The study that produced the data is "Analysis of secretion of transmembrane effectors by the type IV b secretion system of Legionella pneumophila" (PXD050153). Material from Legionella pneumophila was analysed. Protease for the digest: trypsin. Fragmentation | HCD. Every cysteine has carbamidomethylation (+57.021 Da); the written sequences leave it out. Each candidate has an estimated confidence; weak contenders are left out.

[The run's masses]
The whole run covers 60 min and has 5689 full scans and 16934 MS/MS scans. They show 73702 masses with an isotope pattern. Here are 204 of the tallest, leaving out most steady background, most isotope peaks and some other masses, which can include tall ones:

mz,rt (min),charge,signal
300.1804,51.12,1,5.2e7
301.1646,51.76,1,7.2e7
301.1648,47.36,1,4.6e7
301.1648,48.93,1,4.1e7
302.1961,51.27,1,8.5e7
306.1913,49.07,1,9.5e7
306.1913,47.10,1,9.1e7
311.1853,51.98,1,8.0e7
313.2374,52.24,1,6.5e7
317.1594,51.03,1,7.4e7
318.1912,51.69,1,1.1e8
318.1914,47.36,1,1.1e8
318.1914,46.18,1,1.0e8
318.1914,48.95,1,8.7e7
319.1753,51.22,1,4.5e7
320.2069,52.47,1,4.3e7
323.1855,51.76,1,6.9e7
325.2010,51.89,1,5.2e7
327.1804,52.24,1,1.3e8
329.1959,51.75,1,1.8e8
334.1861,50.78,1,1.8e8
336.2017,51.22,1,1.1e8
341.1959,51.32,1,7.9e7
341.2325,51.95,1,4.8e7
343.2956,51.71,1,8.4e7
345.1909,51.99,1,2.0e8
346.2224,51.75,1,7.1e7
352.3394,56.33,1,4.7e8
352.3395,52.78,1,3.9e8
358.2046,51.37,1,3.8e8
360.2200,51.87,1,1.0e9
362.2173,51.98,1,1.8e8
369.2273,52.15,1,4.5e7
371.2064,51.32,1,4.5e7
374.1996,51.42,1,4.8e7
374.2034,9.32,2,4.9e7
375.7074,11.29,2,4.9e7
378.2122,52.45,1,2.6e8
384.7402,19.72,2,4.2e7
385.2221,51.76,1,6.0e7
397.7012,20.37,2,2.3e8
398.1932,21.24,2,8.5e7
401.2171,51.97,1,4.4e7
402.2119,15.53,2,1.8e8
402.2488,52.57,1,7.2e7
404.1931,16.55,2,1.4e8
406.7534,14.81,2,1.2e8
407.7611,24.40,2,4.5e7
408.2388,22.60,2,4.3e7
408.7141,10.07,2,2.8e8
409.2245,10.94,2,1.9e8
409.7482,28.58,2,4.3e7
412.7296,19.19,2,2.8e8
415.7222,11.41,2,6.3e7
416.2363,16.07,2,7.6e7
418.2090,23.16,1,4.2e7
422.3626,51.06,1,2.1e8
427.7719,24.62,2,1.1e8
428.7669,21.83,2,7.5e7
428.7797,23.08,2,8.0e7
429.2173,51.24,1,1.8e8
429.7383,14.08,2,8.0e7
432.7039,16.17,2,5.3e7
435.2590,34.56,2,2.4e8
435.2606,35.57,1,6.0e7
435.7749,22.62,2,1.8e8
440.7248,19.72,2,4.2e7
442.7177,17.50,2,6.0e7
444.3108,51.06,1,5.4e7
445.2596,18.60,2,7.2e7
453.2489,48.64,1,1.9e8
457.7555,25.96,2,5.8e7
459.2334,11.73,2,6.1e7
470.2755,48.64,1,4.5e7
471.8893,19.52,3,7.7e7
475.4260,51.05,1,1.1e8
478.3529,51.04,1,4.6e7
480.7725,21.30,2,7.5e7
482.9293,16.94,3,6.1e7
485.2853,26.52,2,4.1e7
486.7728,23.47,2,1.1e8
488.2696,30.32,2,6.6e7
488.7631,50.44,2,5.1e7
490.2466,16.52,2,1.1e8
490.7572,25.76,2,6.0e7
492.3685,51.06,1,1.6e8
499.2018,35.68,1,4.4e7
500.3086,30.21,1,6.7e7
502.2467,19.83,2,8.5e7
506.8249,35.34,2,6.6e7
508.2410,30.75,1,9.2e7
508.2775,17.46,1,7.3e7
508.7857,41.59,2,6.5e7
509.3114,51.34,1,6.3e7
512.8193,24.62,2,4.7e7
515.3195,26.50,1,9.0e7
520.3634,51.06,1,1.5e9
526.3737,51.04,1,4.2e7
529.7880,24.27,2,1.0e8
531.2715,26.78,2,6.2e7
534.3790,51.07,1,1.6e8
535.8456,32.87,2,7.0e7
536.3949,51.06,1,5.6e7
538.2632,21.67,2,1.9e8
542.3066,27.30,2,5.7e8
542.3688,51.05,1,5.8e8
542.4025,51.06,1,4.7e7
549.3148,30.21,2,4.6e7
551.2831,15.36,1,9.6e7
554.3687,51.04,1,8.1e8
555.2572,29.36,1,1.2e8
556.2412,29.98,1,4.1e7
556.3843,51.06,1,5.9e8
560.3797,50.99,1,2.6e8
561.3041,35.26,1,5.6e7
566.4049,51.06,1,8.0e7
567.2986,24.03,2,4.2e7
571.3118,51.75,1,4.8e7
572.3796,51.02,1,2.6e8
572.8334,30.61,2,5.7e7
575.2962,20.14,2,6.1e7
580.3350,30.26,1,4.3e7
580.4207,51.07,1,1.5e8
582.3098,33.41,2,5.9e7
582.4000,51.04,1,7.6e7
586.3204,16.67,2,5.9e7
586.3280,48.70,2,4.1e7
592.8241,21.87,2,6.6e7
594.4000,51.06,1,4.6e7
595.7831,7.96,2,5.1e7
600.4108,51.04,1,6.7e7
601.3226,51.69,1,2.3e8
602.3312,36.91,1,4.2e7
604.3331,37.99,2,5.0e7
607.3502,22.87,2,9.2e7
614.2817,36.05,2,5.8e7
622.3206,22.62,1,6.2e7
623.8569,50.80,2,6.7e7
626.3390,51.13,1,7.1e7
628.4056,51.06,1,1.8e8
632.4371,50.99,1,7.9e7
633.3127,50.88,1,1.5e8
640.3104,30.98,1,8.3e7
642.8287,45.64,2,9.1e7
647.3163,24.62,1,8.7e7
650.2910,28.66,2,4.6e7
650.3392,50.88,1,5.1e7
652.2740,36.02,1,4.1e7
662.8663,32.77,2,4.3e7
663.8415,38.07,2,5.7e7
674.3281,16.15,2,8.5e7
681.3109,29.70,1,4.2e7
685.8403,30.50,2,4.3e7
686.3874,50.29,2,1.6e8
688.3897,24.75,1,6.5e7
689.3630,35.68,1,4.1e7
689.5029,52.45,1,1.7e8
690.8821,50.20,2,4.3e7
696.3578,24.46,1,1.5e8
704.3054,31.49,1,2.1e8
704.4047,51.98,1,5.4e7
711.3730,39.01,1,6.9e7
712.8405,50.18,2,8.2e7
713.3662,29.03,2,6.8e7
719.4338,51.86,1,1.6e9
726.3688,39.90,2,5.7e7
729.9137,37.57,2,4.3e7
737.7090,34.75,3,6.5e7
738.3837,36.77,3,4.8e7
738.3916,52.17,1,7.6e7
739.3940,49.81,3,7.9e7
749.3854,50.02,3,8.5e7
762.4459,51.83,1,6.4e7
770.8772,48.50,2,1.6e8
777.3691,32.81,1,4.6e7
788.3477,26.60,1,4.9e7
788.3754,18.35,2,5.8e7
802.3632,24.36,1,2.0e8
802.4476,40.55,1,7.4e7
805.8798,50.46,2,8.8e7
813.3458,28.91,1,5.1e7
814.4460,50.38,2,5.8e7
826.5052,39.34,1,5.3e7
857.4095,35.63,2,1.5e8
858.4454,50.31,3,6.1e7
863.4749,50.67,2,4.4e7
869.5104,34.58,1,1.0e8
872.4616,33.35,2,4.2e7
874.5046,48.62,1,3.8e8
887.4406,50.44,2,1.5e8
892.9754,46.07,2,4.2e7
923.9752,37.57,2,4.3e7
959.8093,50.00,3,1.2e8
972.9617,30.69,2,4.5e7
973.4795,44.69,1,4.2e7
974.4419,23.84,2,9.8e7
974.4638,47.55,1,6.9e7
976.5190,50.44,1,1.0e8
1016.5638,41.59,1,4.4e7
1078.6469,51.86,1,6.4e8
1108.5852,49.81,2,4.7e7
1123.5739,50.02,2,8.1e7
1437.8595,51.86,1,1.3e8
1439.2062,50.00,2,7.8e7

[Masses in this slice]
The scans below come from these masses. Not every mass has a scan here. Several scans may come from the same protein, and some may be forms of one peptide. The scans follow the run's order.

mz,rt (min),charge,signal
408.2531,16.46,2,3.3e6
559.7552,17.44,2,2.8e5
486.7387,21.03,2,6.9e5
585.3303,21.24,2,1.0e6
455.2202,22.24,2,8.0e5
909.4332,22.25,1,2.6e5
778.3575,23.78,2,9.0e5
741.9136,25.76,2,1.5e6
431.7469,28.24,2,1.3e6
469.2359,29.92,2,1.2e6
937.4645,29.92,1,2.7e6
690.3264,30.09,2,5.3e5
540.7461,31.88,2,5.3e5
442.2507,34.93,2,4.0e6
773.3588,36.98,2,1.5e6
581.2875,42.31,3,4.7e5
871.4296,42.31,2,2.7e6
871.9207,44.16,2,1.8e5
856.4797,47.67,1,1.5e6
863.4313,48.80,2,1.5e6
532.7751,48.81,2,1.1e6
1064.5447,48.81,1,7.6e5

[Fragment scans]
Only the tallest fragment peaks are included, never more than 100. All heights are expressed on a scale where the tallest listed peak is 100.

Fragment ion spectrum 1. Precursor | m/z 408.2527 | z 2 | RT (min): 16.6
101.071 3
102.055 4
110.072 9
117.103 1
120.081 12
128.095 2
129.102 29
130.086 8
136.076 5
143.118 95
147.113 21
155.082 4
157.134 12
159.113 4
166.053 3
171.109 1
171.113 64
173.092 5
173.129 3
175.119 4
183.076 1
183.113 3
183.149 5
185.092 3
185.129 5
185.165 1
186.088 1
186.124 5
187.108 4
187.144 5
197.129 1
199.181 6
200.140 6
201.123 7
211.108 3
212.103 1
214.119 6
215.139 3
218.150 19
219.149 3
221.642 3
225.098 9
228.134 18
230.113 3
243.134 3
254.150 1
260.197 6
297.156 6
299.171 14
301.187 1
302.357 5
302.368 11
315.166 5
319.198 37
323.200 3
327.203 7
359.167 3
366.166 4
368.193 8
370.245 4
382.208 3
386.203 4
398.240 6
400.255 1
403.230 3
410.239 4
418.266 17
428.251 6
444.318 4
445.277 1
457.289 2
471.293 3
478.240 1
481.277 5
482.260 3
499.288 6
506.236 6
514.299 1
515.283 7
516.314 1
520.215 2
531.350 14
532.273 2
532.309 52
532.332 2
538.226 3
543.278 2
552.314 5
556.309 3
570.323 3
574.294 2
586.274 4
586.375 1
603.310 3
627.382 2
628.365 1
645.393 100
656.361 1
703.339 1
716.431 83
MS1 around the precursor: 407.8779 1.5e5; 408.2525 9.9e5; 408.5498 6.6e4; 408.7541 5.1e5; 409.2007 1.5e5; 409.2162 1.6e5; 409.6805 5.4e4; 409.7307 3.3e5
Candidate sequences:
#1 VAINVTAK: near certain
Identified fragments:
mz,ion
147.113,y1
218.150,y2
319.198,y3
418.266,y4
532.309,y5
645.393,y6
323.200,y6^2
716.431,y7
171.113,b2
398.240,b4
129.102,y1-H2O
130.086,y1-NH3
200.140,y2-H2O
201.123,y2-NH3
301.187,y3-H2O
400.255,y4-H2O
514.299,y5-H2O
515.283,y5-NH3
627.382,y6-H2O
628.365,y6-NH3
143.118,a2
370.245,a4
155.082,internal TA-H2O
157.134,internal AI-CO
173.092,internal TA
185.129,internal AI
186.124,internal NV-CO
214.119,internal NV
228.134,internal IN
297.156,internal NVT-H2O
299.171,internal AIN
315.166,internal NVT
327.203,internal INV
386.203,internal NVTA
428.251,internal INVT

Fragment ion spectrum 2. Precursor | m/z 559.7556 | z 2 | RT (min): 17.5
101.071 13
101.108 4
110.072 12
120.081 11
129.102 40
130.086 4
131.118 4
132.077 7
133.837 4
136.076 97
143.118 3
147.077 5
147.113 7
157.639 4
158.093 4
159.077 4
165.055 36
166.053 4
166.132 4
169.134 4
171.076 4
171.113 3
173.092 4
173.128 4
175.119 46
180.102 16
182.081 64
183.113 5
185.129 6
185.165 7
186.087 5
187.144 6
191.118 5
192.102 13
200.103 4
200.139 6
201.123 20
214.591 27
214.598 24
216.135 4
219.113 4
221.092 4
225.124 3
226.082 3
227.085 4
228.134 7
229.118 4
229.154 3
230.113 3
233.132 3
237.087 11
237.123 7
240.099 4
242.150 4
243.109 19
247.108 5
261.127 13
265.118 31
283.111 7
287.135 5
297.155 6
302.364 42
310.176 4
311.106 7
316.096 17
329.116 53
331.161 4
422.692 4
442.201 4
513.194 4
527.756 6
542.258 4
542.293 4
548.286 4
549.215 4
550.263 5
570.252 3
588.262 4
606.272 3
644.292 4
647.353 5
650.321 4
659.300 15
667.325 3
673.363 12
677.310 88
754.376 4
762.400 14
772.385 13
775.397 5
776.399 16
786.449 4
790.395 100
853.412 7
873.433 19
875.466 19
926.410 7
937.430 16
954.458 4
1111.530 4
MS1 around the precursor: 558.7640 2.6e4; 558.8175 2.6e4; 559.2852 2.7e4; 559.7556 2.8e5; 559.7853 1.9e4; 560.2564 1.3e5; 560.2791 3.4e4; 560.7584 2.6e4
Candidate sequences:
#1 KSDSSTALM[+15.9949]Y: near certain
Identified fragments:
mz,ion
182.081,y1
329.116,y2
442.201,y3
216.135,b2
331.161,b3
606.272,b6
677.310,b7
790.395,b8
937.430,b9
265.118,y2-CH4SO
311.106,y2-H2O
926.410,y9-CH4SO
588.262,b6-H2O
659.300,b7-H2O
772.385,b8-H2O
873.433,b9-CH4SO
101.108,a1
762.400,a8
527.756,parent-CH4SO^2
136.076,immonium Y

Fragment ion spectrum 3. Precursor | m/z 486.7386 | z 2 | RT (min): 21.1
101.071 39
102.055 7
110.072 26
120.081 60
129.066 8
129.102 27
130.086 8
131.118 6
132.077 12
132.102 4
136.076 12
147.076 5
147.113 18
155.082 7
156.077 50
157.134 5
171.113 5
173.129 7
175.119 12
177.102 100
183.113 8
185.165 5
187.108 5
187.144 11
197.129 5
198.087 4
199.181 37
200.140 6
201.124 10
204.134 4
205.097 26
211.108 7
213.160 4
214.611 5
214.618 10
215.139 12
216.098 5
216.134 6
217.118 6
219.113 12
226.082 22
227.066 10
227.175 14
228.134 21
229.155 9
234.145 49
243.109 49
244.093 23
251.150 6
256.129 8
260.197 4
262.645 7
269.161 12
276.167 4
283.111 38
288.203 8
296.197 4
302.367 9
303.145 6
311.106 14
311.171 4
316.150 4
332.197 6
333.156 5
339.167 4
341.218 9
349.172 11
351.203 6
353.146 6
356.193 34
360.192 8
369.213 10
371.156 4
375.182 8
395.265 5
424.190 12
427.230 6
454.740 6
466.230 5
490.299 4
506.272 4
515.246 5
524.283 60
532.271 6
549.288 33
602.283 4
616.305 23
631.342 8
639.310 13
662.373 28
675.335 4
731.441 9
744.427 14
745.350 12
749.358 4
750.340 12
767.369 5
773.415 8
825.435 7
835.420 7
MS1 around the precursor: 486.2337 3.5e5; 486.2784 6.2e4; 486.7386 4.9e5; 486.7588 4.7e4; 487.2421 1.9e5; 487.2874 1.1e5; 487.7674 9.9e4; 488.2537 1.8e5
Candidate sequences:
#1 M[+15.9949]YISLDSK: near certain
Identified fragments:
mz,ion
147.113,y1
234.145,y2
349.172,y3
549.288,y5
662.373,y6
825.435,y7
311.106,b2
424.190,b3
129.102,y1-H2O
130.086,y1-NH3
216.134,y2-H2O
217.118,y2-NH3
360.192,b3-CH4SO
675.335,b6-CH4SO
283.111,a2
454.740,parent-CH4SO^2
136.076,immonium Y

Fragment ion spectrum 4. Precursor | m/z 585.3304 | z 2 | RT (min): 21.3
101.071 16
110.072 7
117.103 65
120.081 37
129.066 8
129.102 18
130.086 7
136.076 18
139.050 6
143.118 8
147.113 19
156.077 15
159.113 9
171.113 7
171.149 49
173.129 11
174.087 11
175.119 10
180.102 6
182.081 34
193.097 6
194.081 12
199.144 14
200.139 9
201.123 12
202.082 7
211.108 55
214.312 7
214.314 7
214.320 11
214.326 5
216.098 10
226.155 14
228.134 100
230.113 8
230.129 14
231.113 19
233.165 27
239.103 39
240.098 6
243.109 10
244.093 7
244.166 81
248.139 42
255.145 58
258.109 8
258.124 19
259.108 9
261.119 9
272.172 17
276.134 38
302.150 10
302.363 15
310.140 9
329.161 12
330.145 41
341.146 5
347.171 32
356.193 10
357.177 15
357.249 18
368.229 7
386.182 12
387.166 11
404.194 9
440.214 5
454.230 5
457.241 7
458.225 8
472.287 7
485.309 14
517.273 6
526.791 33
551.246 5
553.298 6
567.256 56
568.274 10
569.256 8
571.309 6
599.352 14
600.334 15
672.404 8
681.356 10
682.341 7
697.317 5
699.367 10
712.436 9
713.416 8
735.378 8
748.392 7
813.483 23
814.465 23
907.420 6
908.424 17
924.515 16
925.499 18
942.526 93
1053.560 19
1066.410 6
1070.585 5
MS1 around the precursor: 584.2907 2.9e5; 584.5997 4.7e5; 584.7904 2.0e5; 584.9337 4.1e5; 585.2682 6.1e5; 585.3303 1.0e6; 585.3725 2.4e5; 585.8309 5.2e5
Candidate sequences:
#1 VQQ[+0.9840]TLNQLPK: very likely
Identified fragments:
mz,ion
147.113,y1
244.166,y2
357.249,y3
485.309,y4
599.352,y5
712.436,y6
813.483,y7
942.526,y8
1070.585,y9
228.134,b2
357.177,b3
458.225,b4
571.309,b5
129.102,y1-H2O
130.086,y1-NH3
226.155,y2-H2O
924.515,y8-H2O
925.499,y8-NH3
1053.560,y9-NH3
526.791,y9-H2O^2
211.108,b2-NH3
440.214,b4-H2O
553.298,b5-H2O
200.139,a2
356.193,internal LNQ
457.241,internal TLNQ
101.071,immonium Q

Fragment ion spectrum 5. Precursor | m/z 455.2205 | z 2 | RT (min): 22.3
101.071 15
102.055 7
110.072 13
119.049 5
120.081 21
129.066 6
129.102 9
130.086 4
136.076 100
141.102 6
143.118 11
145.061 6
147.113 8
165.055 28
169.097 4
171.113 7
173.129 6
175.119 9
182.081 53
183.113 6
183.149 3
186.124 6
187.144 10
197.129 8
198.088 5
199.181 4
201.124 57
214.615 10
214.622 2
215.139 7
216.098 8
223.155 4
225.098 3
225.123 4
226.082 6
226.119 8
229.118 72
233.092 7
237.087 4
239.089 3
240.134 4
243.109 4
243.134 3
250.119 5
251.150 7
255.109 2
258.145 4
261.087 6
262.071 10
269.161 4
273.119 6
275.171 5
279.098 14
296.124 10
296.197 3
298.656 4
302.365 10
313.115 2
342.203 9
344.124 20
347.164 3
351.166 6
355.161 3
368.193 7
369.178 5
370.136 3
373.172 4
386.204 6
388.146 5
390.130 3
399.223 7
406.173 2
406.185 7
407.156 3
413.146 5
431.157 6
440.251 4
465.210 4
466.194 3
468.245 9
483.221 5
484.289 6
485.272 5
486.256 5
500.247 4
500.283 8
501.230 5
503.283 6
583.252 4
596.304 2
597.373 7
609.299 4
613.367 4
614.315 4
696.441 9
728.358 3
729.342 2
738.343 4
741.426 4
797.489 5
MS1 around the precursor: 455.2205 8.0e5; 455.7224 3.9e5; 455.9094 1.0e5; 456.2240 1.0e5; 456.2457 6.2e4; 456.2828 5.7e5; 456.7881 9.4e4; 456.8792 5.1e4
Candidate sequences:
#1 VELGSQNY: near certain
Identified fragments:
mz,ion
182.081,y1
296.124,y2
229.118,b2
342.203,b3
399.223,b4
486.256,b5
614.315,b6
728.358,b7
279.098,y2-NH3
406.173,y3-H2O
407.156,y3-NH3
468.245,b5-H2O
596.304,b6-H2O
201.124,a2
240.134,internal LGS-H2O
255.109,internal GSQ-H2O
258.145,internal LGS
273.119,internal GSQ
386.204,internal LGSQ
101.071,immonium Q
102.055,immonium E
136.076,immonium Y

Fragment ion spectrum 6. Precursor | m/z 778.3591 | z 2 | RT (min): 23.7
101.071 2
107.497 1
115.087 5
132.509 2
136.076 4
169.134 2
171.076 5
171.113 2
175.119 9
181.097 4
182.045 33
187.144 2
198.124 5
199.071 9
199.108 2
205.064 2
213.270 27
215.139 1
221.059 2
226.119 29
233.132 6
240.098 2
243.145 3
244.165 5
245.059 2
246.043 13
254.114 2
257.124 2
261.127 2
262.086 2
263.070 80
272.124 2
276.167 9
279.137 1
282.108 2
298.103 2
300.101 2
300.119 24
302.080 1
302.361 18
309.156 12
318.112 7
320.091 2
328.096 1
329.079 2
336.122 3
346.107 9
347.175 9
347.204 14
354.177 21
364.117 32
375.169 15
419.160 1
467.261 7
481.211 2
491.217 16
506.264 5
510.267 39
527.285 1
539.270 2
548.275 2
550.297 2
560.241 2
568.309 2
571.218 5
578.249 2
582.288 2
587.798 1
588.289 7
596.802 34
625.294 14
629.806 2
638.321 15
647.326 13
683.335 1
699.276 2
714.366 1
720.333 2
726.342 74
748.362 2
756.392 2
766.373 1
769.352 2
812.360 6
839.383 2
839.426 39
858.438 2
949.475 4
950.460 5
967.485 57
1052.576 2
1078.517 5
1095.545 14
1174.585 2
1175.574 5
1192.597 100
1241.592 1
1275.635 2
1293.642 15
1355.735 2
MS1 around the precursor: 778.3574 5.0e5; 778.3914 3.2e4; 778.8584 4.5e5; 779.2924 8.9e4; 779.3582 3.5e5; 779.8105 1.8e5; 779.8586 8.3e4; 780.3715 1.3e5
Candidate sequences:
#1 DM[+15.9949]TPQQITDYATR: near certain
Identified fragments:
mz,ion
175.119,y1
276.167,y2
347.204,y3
510.267,y4
625.294,y5
726.342,y6
839.426,y7
967.485,y8
1095.545,y9
548.275,y9^2
1192.597,y10
596.802,y10^2
1293.642,y11
647.326,y11^2
263.070,b2
364.117,b3
949.475,y8-H2O
950.460,y8-NH3
1078.517,y9-NH3
539.270,y9-H2O^2
1174.585,y10-H2O
1175.574,y10-NH3
587.798,y10-H2O^2
588.289,y10-NH3^2
1275.635,y11-H2O
638.321,y11-H2O^2
199.071,b2-CH4SO
245.059,b2-H2O
300.119,b3-CH4SO
346.107,b3-H2O
571.218,b5-H2O
699.276,b6-H2O
766.373,b7-CH4SO
812.360,b7-H2O
336.122,a3
769.352,parent-H2O^2
171.113,internal TP-CO
181.097,internal TP-H2O
187.144,internal IT-CO
198.124,internal PQ-CO
199.108,internal TP
215.139,internal IT
226.119,internal PQ
257.124,internal QQ
354.177,internal PQQ
467.261,internal PQQI
568.309,internal PQQIT
683.335,internal PQQITD
101.071,immonium Q
136.076,immonium Y

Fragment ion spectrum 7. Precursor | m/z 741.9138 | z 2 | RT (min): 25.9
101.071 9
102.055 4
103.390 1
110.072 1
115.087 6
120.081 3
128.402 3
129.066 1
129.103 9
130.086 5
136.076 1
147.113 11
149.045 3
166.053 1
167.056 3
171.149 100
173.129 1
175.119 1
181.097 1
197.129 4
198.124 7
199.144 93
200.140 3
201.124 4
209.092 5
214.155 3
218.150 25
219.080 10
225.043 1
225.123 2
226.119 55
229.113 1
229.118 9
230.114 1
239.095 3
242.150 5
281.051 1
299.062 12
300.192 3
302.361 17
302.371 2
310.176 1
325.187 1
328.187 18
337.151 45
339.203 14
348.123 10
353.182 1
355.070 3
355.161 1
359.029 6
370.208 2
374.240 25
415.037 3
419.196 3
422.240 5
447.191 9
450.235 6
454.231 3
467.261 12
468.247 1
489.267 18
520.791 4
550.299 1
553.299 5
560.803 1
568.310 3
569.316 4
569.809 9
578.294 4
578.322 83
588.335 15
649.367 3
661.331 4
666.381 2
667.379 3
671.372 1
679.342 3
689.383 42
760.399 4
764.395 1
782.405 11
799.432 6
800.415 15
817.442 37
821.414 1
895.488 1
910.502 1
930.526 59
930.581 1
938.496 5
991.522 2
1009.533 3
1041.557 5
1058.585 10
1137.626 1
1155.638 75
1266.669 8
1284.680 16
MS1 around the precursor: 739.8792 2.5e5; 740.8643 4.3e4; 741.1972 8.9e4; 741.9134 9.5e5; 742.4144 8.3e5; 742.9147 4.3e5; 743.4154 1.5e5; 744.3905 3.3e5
Candidate sequences:
#1 VVQ[+0.9840]PQLQTVDGVAK: near certain
Identified fragments:
mz,ion
147.113,y1
218.150,y2
374.240,y4
489.267,y5
588.335,y6
689.383,y7
817.442,y8
930.526,y9
1058.585,y10
1155.638,y11
578.322,y11^2
1284.680,y12
199.144,b2
328.187,b3
553.299,b5
666.381,b6
895.488,b8
129.103,y1-H2O
130.086,y1-NH3
200.140,y2-H2O
201.124,y2-NH3
671.372,y7-H2O
799.432,y8-H2O
800.415,y8-NH3
1041.557,y10-NH3
520.791,y10-H2O^2
1137.626,y11-H2O
569.316,y11-H2O^2
569.809,y11-NH3^2
1266.669,y12-H2O
310.176,b3-H2O
171.149,a2
300.192,a3
198.124,internal PQ-CO
214.155,internal QL-CO
226.119,internal PQ
229.118,internal VQ[+0.9840]
230.114,internal QT
242.150,internal QL
339.203,internal PQL
355.161,internal Q[+0.9840]PQ
370.208,internal QLQ
454.231,internal VQ[+0.9840]PQ
467.261,internal PQLQ
468.247,internal Q[+0.9840]PQL
568.310,internal PQLQT
667.379,internal PQLQTV
101.071,immonium Q

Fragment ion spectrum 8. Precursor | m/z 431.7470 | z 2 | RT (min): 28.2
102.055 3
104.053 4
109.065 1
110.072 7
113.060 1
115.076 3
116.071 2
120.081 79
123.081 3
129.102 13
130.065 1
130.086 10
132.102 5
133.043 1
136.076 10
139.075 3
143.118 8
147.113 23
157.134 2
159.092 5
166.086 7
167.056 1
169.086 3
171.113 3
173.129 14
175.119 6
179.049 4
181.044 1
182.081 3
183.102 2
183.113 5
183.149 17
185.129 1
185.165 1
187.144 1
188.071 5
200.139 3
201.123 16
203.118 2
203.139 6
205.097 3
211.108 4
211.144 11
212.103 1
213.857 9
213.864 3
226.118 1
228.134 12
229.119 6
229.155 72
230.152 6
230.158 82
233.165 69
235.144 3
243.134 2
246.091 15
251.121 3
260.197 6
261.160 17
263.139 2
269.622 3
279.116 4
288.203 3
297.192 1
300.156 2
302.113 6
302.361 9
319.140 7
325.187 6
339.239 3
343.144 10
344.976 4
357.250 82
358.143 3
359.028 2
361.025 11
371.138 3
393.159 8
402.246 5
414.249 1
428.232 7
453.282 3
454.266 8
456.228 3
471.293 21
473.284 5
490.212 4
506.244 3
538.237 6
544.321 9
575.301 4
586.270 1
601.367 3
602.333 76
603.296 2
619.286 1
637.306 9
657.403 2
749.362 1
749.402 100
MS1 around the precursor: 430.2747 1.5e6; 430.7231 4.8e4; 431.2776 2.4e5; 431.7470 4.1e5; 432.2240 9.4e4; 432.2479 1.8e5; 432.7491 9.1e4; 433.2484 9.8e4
Candidate sequences:
#1 IFMNPIK: near certain
Identified fragments:
mz,ion
147.113,y1
260.197,y2
357.250,y3
471.293,y4
602.333,y5
749.402,y6
261.160,b2
506.244,b4
603.296,b5
129.102,y1-H2O
130.086,y1-NH3
339.239,y3-H2O
453.282,y4-H2O
454.266,y4-NH3
586.270,b5-NH3
233.165,a2
575.301,a5
183.149,internal PI-CO
211.144,internal PI
212.103,internal NP
246.091,internal MN
251.121,internal FM-CO
279.116,internal FM
325.187,internal NPI
343.144,internal MNP
393.159,internal FMN
456.228,internal MNPI
490.212,internal FMNP
104.053,immonium M
120.081,immonium F

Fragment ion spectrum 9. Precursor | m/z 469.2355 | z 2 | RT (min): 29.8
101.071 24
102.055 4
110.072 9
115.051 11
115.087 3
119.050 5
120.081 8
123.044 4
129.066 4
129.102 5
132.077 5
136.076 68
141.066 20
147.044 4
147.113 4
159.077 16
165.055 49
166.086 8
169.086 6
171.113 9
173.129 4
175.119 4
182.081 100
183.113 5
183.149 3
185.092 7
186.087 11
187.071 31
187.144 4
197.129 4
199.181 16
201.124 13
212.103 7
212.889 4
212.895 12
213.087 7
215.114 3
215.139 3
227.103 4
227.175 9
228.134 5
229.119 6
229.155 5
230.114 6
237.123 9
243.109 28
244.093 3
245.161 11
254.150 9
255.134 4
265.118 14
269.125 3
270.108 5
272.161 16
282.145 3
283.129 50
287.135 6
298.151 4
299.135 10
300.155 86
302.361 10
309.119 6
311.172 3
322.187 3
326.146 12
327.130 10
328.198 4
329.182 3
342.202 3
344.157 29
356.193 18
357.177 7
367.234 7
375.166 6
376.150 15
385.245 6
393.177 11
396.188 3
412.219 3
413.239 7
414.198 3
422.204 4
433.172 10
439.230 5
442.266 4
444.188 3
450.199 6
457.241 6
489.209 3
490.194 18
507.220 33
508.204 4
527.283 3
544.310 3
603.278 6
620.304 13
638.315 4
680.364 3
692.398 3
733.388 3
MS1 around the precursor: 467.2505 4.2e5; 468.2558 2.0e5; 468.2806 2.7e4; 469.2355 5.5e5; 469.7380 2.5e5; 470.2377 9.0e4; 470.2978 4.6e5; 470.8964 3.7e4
Candidate sequences:
#1 ADILGGQTY: near certain
Identified fragments:
mz,ion
182.081,y1
283.129,y2
638.315,y6
187.071,b2
300.155,b3
413.239,b4
527.283,b6
265.118,y2-H2O
393.177,y3-H2O
450.199,y4-H2O
507.220,y5-H2O
508.204,y5-NH3
620.304,y6-H2O
733.388,y7-H2O
282.145,b3-H2O
159.077,a2
272.161,a3
385.245,a4
115.051,internal GG
171.113,internal LG
186.087,internal GQ
199.181,internal IL-CO
201.124,internal DI-CO
212.103,internal QT-H2O
227.175,internal IL
228.134,internal LGG
229.119,internal DI
230.114,internal QT
243.109,internal GGQ
269.125,internal GQT-H2O
287.135,internal GQT
342.202,internal DIL
344.157,internal GGQT
356.193,internal LGGQ
101.071,immonium Q
136.076,immonium Y

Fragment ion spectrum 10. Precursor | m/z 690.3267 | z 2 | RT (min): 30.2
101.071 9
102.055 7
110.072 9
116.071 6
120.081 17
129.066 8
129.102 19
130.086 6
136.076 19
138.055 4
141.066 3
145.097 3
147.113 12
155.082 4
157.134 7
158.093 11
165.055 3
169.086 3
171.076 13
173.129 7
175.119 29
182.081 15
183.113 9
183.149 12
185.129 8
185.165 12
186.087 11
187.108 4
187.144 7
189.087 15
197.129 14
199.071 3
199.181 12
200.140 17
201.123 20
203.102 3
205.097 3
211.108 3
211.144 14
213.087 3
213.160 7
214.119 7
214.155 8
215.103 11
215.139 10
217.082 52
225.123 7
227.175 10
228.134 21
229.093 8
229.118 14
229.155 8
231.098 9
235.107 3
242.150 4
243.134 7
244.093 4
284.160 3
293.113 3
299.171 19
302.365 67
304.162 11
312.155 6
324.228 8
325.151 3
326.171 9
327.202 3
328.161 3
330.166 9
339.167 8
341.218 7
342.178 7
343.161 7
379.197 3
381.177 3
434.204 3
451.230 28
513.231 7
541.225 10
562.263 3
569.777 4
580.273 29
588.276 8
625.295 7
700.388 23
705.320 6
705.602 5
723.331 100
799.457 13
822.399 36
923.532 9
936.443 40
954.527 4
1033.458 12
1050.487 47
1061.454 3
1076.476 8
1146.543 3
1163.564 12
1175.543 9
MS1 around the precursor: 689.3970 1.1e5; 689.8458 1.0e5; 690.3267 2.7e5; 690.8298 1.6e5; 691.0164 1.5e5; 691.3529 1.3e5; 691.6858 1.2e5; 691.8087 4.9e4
Candidate sequences:
#1 TDLNNVE[+14.0157]EFER: very likely
Identified fragments:
mz,ion
175.119,y1
304.162,y2
451.230,y3
580.273,y4
723.331,y5
822.399,y6
936.443,y7
1050.487,y8
1163.564,y9
217.082,b2
330.166,b3
158.093,y1-NH3
434.204,y3-NH3
562.263,y4-H2O
705.320,y5-H2O
1033.458,y8-NH3
1146.543,y9-NH3
199.071,b2-H2O
312.155,b3-H2O
541.225,b5-NH3
189.087,a2
200.140,internal LN-CO
201.123,internal DL-CO
214.119,internal NV
215.139,internal VE[+14.0157]-CO
225.123,internal VE[+14.0157]-H2O
228.134,internal LN
229.093,internal NN
229.118,internal DL
243.134,internal VE[+14.0157]
328.161,internal NNV
342.178,internal LNN
343.161,internal DLN
102.055,immonium E
120.081,immonium F

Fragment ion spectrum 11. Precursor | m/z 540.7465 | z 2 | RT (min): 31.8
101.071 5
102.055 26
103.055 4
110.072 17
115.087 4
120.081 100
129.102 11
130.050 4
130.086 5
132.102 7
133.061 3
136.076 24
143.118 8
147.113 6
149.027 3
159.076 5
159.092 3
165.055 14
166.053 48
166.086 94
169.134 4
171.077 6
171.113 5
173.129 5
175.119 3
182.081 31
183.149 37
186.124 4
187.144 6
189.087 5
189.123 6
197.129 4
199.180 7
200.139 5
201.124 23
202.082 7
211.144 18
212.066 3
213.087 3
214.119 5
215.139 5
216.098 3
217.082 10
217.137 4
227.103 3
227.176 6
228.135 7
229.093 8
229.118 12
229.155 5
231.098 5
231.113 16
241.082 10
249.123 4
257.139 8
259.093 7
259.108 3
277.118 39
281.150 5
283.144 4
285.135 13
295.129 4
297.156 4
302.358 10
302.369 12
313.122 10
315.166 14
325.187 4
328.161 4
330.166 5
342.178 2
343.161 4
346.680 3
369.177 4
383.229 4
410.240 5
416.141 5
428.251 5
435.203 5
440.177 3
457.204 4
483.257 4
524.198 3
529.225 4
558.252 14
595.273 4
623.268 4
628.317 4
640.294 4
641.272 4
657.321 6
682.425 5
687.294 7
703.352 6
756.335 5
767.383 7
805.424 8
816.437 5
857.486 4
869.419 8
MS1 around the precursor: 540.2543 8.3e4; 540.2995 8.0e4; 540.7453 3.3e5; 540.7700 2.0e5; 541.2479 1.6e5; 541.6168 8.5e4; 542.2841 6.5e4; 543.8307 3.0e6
Candidate sequences:
#1 TDLNNVEEF: near certain
Identified fragments:
mz,ion
166.086,y1
295.129,y2
217.082,b2
330.166,b3
558.252,b5
657.321,b6
277.118,y2-H2O
640.294,b6-NH3
189.087,a2
328.161,internal NNV
342.178,internal LNN
343.161,internal DLN
457.204,internal DLNN
102.055,immonium E
120.081,immonium F

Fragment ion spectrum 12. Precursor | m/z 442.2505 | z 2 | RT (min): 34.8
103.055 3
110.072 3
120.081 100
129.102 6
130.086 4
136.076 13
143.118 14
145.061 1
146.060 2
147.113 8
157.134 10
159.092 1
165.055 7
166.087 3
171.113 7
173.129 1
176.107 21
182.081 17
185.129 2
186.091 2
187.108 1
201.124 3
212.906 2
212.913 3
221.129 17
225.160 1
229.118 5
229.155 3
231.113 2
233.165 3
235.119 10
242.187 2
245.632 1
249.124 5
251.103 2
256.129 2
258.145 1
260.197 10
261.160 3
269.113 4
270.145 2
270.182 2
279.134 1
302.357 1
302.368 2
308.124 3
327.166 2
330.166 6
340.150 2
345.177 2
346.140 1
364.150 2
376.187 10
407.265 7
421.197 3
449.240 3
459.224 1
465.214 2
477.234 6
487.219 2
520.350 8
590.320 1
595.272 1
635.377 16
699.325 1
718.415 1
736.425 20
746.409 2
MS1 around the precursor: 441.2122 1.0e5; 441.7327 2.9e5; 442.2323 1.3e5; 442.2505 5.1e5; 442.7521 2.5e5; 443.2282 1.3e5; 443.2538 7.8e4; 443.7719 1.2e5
Candidate sequences:
#1 FTDLFIK: near certain
Identified fragments:
mz,ion
147.113,y1
260.197,y2
407.265,y3
520.350,y4
635.377,y5
736.425,y6
249.124,b2
364.150,b3
477.234,b4
129.102,y1-H2O
130.086,y1-NH3
242.187,y2-H2O
718.415,y6-H2O
231.113,b2-H2O
346.140,b3-H2O
459.224,b4-H2O
221.129,a2
449.240,a4
201.124,internal DL-CO
229.118,internal DL
233.165,internal LF-CO
261.160,internal LF
330.166,internal TDL
376.187,internal DLF
120.081,immonium F

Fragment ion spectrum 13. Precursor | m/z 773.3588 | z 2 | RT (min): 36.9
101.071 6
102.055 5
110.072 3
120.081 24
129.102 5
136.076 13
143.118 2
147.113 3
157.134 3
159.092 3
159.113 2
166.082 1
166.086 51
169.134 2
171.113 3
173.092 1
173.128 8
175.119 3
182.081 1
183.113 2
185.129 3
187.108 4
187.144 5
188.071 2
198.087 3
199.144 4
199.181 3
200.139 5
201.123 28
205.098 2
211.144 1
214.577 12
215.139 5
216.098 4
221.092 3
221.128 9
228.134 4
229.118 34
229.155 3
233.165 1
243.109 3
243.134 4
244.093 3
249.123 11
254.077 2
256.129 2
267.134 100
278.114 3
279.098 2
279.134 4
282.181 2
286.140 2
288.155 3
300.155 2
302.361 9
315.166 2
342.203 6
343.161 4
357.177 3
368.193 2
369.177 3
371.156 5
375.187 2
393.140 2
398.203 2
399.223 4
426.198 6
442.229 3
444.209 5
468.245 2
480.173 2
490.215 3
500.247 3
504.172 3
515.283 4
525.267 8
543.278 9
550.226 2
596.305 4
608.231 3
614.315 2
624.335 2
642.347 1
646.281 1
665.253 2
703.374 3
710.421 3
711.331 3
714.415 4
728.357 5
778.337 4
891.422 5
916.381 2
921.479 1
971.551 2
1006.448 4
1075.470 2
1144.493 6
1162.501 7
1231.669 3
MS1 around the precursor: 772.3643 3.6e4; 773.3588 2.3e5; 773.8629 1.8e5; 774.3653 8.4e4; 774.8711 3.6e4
Against scan 5, the neutral mass is about 636.28 Da heavier. Shared peaks include that scan's b2, b3, b4, b6 and b7.
Candidate sequences:
#1 VELGSQNYDSSVTF: near certain
Identified fragments:
mz,ion
166.086,y1
267.134,y2
229.118,b2
342.203,b3
399.223,b4
614.315,b6
728.357,b7
891.422,b8
1006.448,b9
249.123,y2-H2O
468.245,b5-H2O
596.305,b6-H2O
711.331,b7-NH3
1075.470,b10-H2O
1162.501,b11-H2O
201.123,a2
143.118,internal LG-CO
159.113,internal SV-CO
171.113,internal LG
187.108,internal SV
198.087,internal SQ-H2O
215.139,internal EL-CO
216.098,internal SQ
243.109,internal QN
243.134,internal EL
278.114,internal NY
279.098,internal YD
288.155,internal SVT
300.155,internal ELG
375.187,internal SSVT
393.140,internal NYD
480.173,internal NYDS
101.071,immonium Q
102.055,immonium E
120.081,immonium F
136.076,immonium Y

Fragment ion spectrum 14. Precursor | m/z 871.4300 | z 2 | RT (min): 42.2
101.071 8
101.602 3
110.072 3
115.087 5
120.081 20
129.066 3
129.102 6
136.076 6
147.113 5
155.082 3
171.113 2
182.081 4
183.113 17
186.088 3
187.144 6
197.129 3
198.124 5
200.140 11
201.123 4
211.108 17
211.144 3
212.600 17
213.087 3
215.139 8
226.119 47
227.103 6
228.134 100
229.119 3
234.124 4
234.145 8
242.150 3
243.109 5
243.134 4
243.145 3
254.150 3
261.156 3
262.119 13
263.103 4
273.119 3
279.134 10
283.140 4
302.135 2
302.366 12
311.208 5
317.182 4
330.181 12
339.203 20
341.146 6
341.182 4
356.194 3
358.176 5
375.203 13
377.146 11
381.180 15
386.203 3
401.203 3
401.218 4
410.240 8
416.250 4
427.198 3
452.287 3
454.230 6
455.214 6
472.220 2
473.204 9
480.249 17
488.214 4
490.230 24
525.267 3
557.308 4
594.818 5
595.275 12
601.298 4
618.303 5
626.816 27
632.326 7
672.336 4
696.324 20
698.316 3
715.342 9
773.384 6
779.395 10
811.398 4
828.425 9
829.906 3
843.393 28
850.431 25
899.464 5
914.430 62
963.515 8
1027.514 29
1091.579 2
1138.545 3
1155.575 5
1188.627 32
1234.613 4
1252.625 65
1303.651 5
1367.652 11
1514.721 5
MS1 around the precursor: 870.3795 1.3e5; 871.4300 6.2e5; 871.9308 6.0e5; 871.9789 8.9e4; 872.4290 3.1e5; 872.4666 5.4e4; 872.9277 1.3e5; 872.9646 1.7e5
Candidate sequences:
#1 LNFDPQIAFTDVM[+15.9949]SK: near certain
Identified fragments:
mz,ion
147.113,y1
234.145,y2
381.180,y3
480.249,y4
595.275,y5
696.324,y6
843.393,y7
914.430,y8
1027.514,y9
1155.575,y10
1252.625,y11
626.816,y11^2
1367.652,y12
1514.721,y13
228.134,b2
375.203,b3
490.230,b4
715.342,b6
828.425,b7
899.464,b8
129.102,y1-H2O
317.182,y3-CH4SO
416.250,y4-CH4SO
632.326,y6-CH4SO
779.395,y7-CH4SO
850.431,y8-CH4SO
963.515,y9-CH4SO
1091.579,y10-CH4SO
1138.545,y10-NH3
1188.627,y11-CH4SO
1234.613,y11-H2O
594.818,y11-CH4SO^2
618.303,y11-NH3^2
1303.651,y12-CH4SO
211.108,b2-NH3
358.176,b3-NH3
472.220,b4-H2O
473.204,b4-NH3
698.316,b6-NH3
811.398,b7-NH3
200.140,a2
198.124,internal PQ-CO
213.087,internal DP
226.119,internal PQ
234.124,internal NF-CO
242.150,internal QI
262.119,internal NF
263.103,internal FD
339.203,internal PQI
341.146,internal DPQ
377.146,internal NFD
410.240,internal PQIA
454.230,internal DPQI
488.214,internal FDPQ
557.308,internal PQIAF
101.071,immonium Q
120.081,immonium F

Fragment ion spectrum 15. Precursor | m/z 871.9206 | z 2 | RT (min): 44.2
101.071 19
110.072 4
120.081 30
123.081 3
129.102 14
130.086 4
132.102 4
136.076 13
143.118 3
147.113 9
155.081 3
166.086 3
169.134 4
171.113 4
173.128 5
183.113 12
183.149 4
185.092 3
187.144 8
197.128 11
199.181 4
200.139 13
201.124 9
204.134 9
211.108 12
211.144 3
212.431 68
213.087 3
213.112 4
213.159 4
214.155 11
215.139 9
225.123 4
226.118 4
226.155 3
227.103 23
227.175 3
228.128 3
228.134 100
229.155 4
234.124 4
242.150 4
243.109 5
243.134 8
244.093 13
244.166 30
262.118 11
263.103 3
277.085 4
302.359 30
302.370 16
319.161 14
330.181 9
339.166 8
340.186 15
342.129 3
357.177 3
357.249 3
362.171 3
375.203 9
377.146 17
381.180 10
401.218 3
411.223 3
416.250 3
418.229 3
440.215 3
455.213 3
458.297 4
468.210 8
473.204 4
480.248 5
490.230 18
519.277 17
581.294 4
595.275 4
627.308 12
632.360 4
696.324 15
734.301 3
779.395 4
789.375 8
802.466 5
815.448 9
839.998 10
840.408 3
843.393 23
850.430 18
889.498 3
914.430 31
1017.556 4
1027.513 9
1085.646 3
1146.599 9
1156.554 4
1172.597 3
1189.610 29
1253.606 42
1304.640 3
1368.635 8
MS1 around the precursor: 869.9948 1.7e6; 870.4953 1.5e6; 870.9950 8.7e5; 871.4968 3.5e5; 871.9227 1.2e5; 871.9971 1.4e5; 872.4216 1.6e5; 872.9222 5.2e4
Compared with scan 14, the neutral mass is about 0.98 Da heavier. Shared peaks include scan 14's y1, y3, y4, y5, y6, y7, y8 and y9. Moved by the same mass, divided by the ion's charge: scan 14's y10 to 1156.554, y11 to 1253.606, y11^2 to 627.308, y12 to 1368.635.
Candidate sequences:
#1 LNFDPQ[+0.9840]IAFTDVM[+15.9949]SK: near certain
Identified fragments:
mz,ion
147.113,y1
381.180,y3
480.248,y4
595.275,y5
696.324,y6
843.393,y7
914.430,y8
1027.513,y9
1156.554,y10
1253.606,y11
627.308,y11^2
1368.635,y12
228.134,b2
375.203,b3
490.230,b4
129.102,y1-H2O
130.086,y1-NH3
416.250,y4-CH4SO
779.395,y7-CH4SO
850.430,y8-CH4SO
1189.610,y11-CH4SO
1304.640,y12-CH4SO
211.108,b2-NH3
473.204,b4-NH3
200.139,a2
340.186,internal PQ[+0.9840]I
342.129,internal DPQ[+0.9840]
377.146,internal NFD
411.223,internal PQ[+0.9840]IA
455.213,internal DPQ[+0.9840]I
120.081,immonium F

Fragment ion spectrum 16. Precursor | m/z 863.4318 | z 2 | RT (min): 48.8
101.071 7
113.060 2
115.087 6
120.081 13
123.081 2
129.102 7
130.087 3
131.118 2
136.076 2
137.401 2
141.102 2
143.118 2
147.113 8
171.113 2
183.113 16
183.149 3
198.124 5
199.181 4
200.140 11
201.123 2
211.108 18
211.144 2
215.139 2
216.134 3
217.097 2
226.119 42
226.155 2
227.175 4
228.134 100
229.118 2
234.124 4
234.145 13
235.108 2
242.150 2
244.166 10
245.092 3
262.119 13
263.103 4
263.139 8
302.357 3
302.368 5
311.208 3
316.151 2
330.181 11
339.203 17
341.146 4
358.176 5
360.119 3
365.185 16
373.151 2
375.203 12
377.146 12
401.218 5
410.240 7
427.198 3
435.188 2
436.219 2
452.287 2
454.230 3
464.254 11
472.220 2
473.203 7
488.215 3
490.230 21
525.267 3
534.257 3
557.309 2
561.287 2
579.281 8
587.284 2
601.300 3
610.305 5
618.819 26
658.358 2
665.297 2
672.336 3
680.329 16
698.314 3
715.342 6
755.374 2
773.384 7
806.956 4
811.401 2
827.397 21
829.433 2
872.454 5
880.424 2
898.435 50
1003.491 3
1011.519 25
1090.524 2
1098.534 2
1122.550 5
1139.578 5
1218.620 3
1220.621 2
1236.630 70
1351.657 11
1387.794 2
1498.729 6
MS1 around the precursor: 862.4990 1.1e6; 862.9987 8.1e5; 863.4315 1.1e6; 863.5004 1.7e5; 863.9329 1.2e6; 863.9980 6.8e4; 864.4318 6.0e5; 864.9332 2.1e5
Against scan 14, this peptide measures about 16.00 Da lighter. Shared peaks include scan 14's b2, b3, b4, b6, y1 and y2. Moved by the same mass: that scan's y3 to 365.185, y4 to 464.254, y5 to 579.281, y6 to 680.329, y7 to 827.397.
Candidate sequences:
#1 LNFDPQIAFTDVMSK: near certain
Identified fragments:
mz,ion
147.113,y1
234.145,y2
365.185,y3
464.254,y4
579.281,y5
680.329,y6
827.397,y7
898.435,y8
1011.519,y9
1139.578,y10
1236.630,y11
618.819,y11^2
1351.657,y12
1498.729,y13
228.134,b2
375.203,b3
490.230,b4
587.284,b5
715.342,b6
129.102,y1-H2O
130.087,y1-NH3
216.134,y2-H2O
880.424,y8-H2O
1122.550,y10-NH3
561.287,y10-H2O^2
1218.620,y11-H2O
610.305,y11-NH3^2
211.108,b2-NH3
358.176,b3-NH3
472.220,b4-H2O
473.203,b4-NH3
698.314,b6-NH3
811.401,b7-NH3
200.140,a2
198.124,internal PQ-CO
226.119,internal PQ
234.124,internal NF-CO
235.108,internal FD-CO
242.150,internal QI
262.119,internal NF
263.103,internal FD
316.151,internal TDV
339.203,internal PQI
341.146,internal DPQ
377.146,internal NFD
410.240,internal PQIA
435.188,internal AFTD
454.230,internal DPQI
488.215,internal FDPQ
557.309,internal PQIAF
658.358,internal PQIAFT
101.071,immonium Q
120.081,immonium F

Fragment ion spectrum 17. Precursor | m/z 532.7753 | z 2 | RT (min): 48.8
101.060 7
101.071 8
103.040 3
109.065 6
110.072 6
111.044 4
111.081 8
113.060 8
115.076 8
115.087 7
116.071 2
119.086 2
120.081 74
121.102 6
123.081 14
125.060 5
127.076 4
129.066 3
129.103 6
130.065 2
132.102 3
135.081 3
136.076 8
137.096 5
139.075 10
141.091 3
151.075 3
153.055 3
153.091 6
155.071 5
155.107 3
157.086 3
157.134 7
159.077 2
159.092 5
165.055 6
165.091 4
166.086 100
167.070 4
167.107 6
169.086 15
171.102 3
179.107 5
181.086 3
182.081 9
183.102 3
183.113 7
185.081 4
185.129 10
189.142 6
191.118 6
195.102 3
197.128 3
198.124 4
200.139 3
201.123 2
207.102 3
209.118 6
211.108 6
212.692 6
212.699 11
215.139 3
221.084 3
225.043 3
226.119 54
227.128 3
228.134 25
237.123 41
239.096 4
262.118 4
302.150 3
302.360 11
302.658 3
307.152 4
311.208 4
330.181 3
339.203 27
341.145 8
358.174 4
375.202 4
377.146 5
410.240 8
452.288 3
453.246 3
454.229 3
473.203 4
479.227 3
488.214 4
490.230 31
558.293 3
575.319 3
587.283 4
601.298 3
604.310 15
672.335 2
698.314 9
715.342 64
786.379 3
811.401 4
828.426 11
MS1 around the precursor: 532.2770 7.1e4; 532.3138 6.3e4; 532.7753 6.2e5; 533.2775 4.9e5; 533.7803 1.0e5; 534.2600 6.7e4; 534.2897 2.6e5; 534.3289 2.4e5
Compared with scan 16, this peptide measures about 661.31 Da lighter. The two peak together, so the shorter may have broken off the longer in the ion source. Shared peaks include that scan's b2, b3, b4, b5 and b6. Moved by the same mass: scan 16's y7 to 166.086 (y1 here), y8 to 237.123 (y2 here), y11 to 575.319 (y5 here).
Candidate sequences:
#1 LNFDPQIAF: near certain
Identified fragments:
mz,ion
166.086,y1
237.123,y2
575.319,y5
228.134,b2
375.202,b3
490.230,b4
587.283,b5
715.342,b6
828.426,b7
558.293,y5-NH3
672.335,y6-H2O
211.108,b2-NH3
358.174,b3-NH3
473.203,b4-NH3
698.314,b6-NH3
811.401,b7-NH3
200.139,a2
157.134,internal IA-CO
185.129,internal IA
198.124,internal PQ-CO
226.119,internal PQ
262.118,internal NF
339.203,internal PQI
341.145,internal DPQ
377.146,internal NFD
410.240,internal PQIA
454.229,internal DPQI
488.214,internal FDPQ
101.071,immonium Q
120.081,immonium F

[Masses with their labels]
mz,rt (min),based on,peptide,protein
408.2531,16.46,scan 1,VAINVTAK,Multidrug resistance protein (Q5ZXL1)
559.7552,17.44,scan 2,KSDSSTALM[+15.9949]Y,Multidrug resistance protein (Q5ZXL1)
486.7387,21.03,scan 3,M[+15.9949]YISLDSK,Multidrug resistance protein (Q5ZXL1)
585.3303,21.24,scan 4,VQQ[+0.9840]TLNQLPK,Multidrug resistance protein (Q5ZXL1)
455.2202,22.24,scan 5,VELGSQNY,Multidrug resistance protein (Q5ZXL1)
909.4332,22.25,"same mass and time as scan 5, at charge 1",VELGSQNY,Multidrug resistance protein (Q5ZXL1)
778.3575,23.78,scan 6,DM[+15.9949]TPQQITDYATR,Multidrug resistance protein (Q5ZXL1)
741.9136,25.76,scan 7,VVQ[+0.9840]PQLQTVDGVAK,Multidrug resistance protein (Q5ZXL1)
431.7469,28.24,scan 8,IFMNPIK,Multidrug resistance protein (Q5ZXL1)
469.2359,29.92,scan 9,ADILGGQTY,Multidrug resistance protein (Q5ZXL1)
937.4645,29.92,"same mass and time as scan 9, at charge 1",ADILGGQTY,Multidrug resistance protein (Q5ZXL1)
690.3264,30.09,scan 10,TDLNNVE[+14.0157]EFER,Multidrug resistance protein (Q5ZXL1)
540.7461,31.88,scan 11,TDLNNVEEF,Multidrug resistance protein (Q5ZXL1)
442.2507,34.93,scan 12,FTDLFIK,Multidrug resistance protein (Q5ZXL1)
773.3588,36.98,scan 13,VELGSQNYDSSVTF,Multidrug resistance protein (Q5ZXL1)
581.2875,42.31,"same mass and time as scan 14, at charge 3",LNFDPQIAFTDVM[+15.9949]SK,Multidrug resistance protein (Q5ZXL1)
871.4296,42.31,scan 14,LNFDPQIAFTDVM[+15.9949]SK,Multidrug resistance protein (Q5ZXL1)
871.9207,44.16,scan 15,LNFDPQ[+0.9840]IAFTDVM[+15.9949]SK,Multidrug resistance protein (Q5ZXL1)
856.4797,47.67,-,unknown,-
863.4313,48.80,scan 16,LNFDPQIAFTDVMSK,Multidrug resistance protein (Q5ZXL1)
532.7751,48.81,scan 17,LNFDPQIAF,Multidrug resistance protein (Q5ZXL1)
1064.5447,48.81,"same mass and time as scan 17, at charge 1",LNFDPQIAF,Multidrug resistance protein (Q5ZXL1)

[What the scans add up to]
- Scans 1, 2, 3, 4, 5, 6, 7, 8, 9, 10, 11, 12, 13, 14, 15, 16 and 17: 15 peptides of Multidrug resistance protein (lpg0720, Q5ZXL1). These scans cover residues 3-9, 97-121, 131-182, 186-192, 224-242 and 261-274 of its 1015 residues.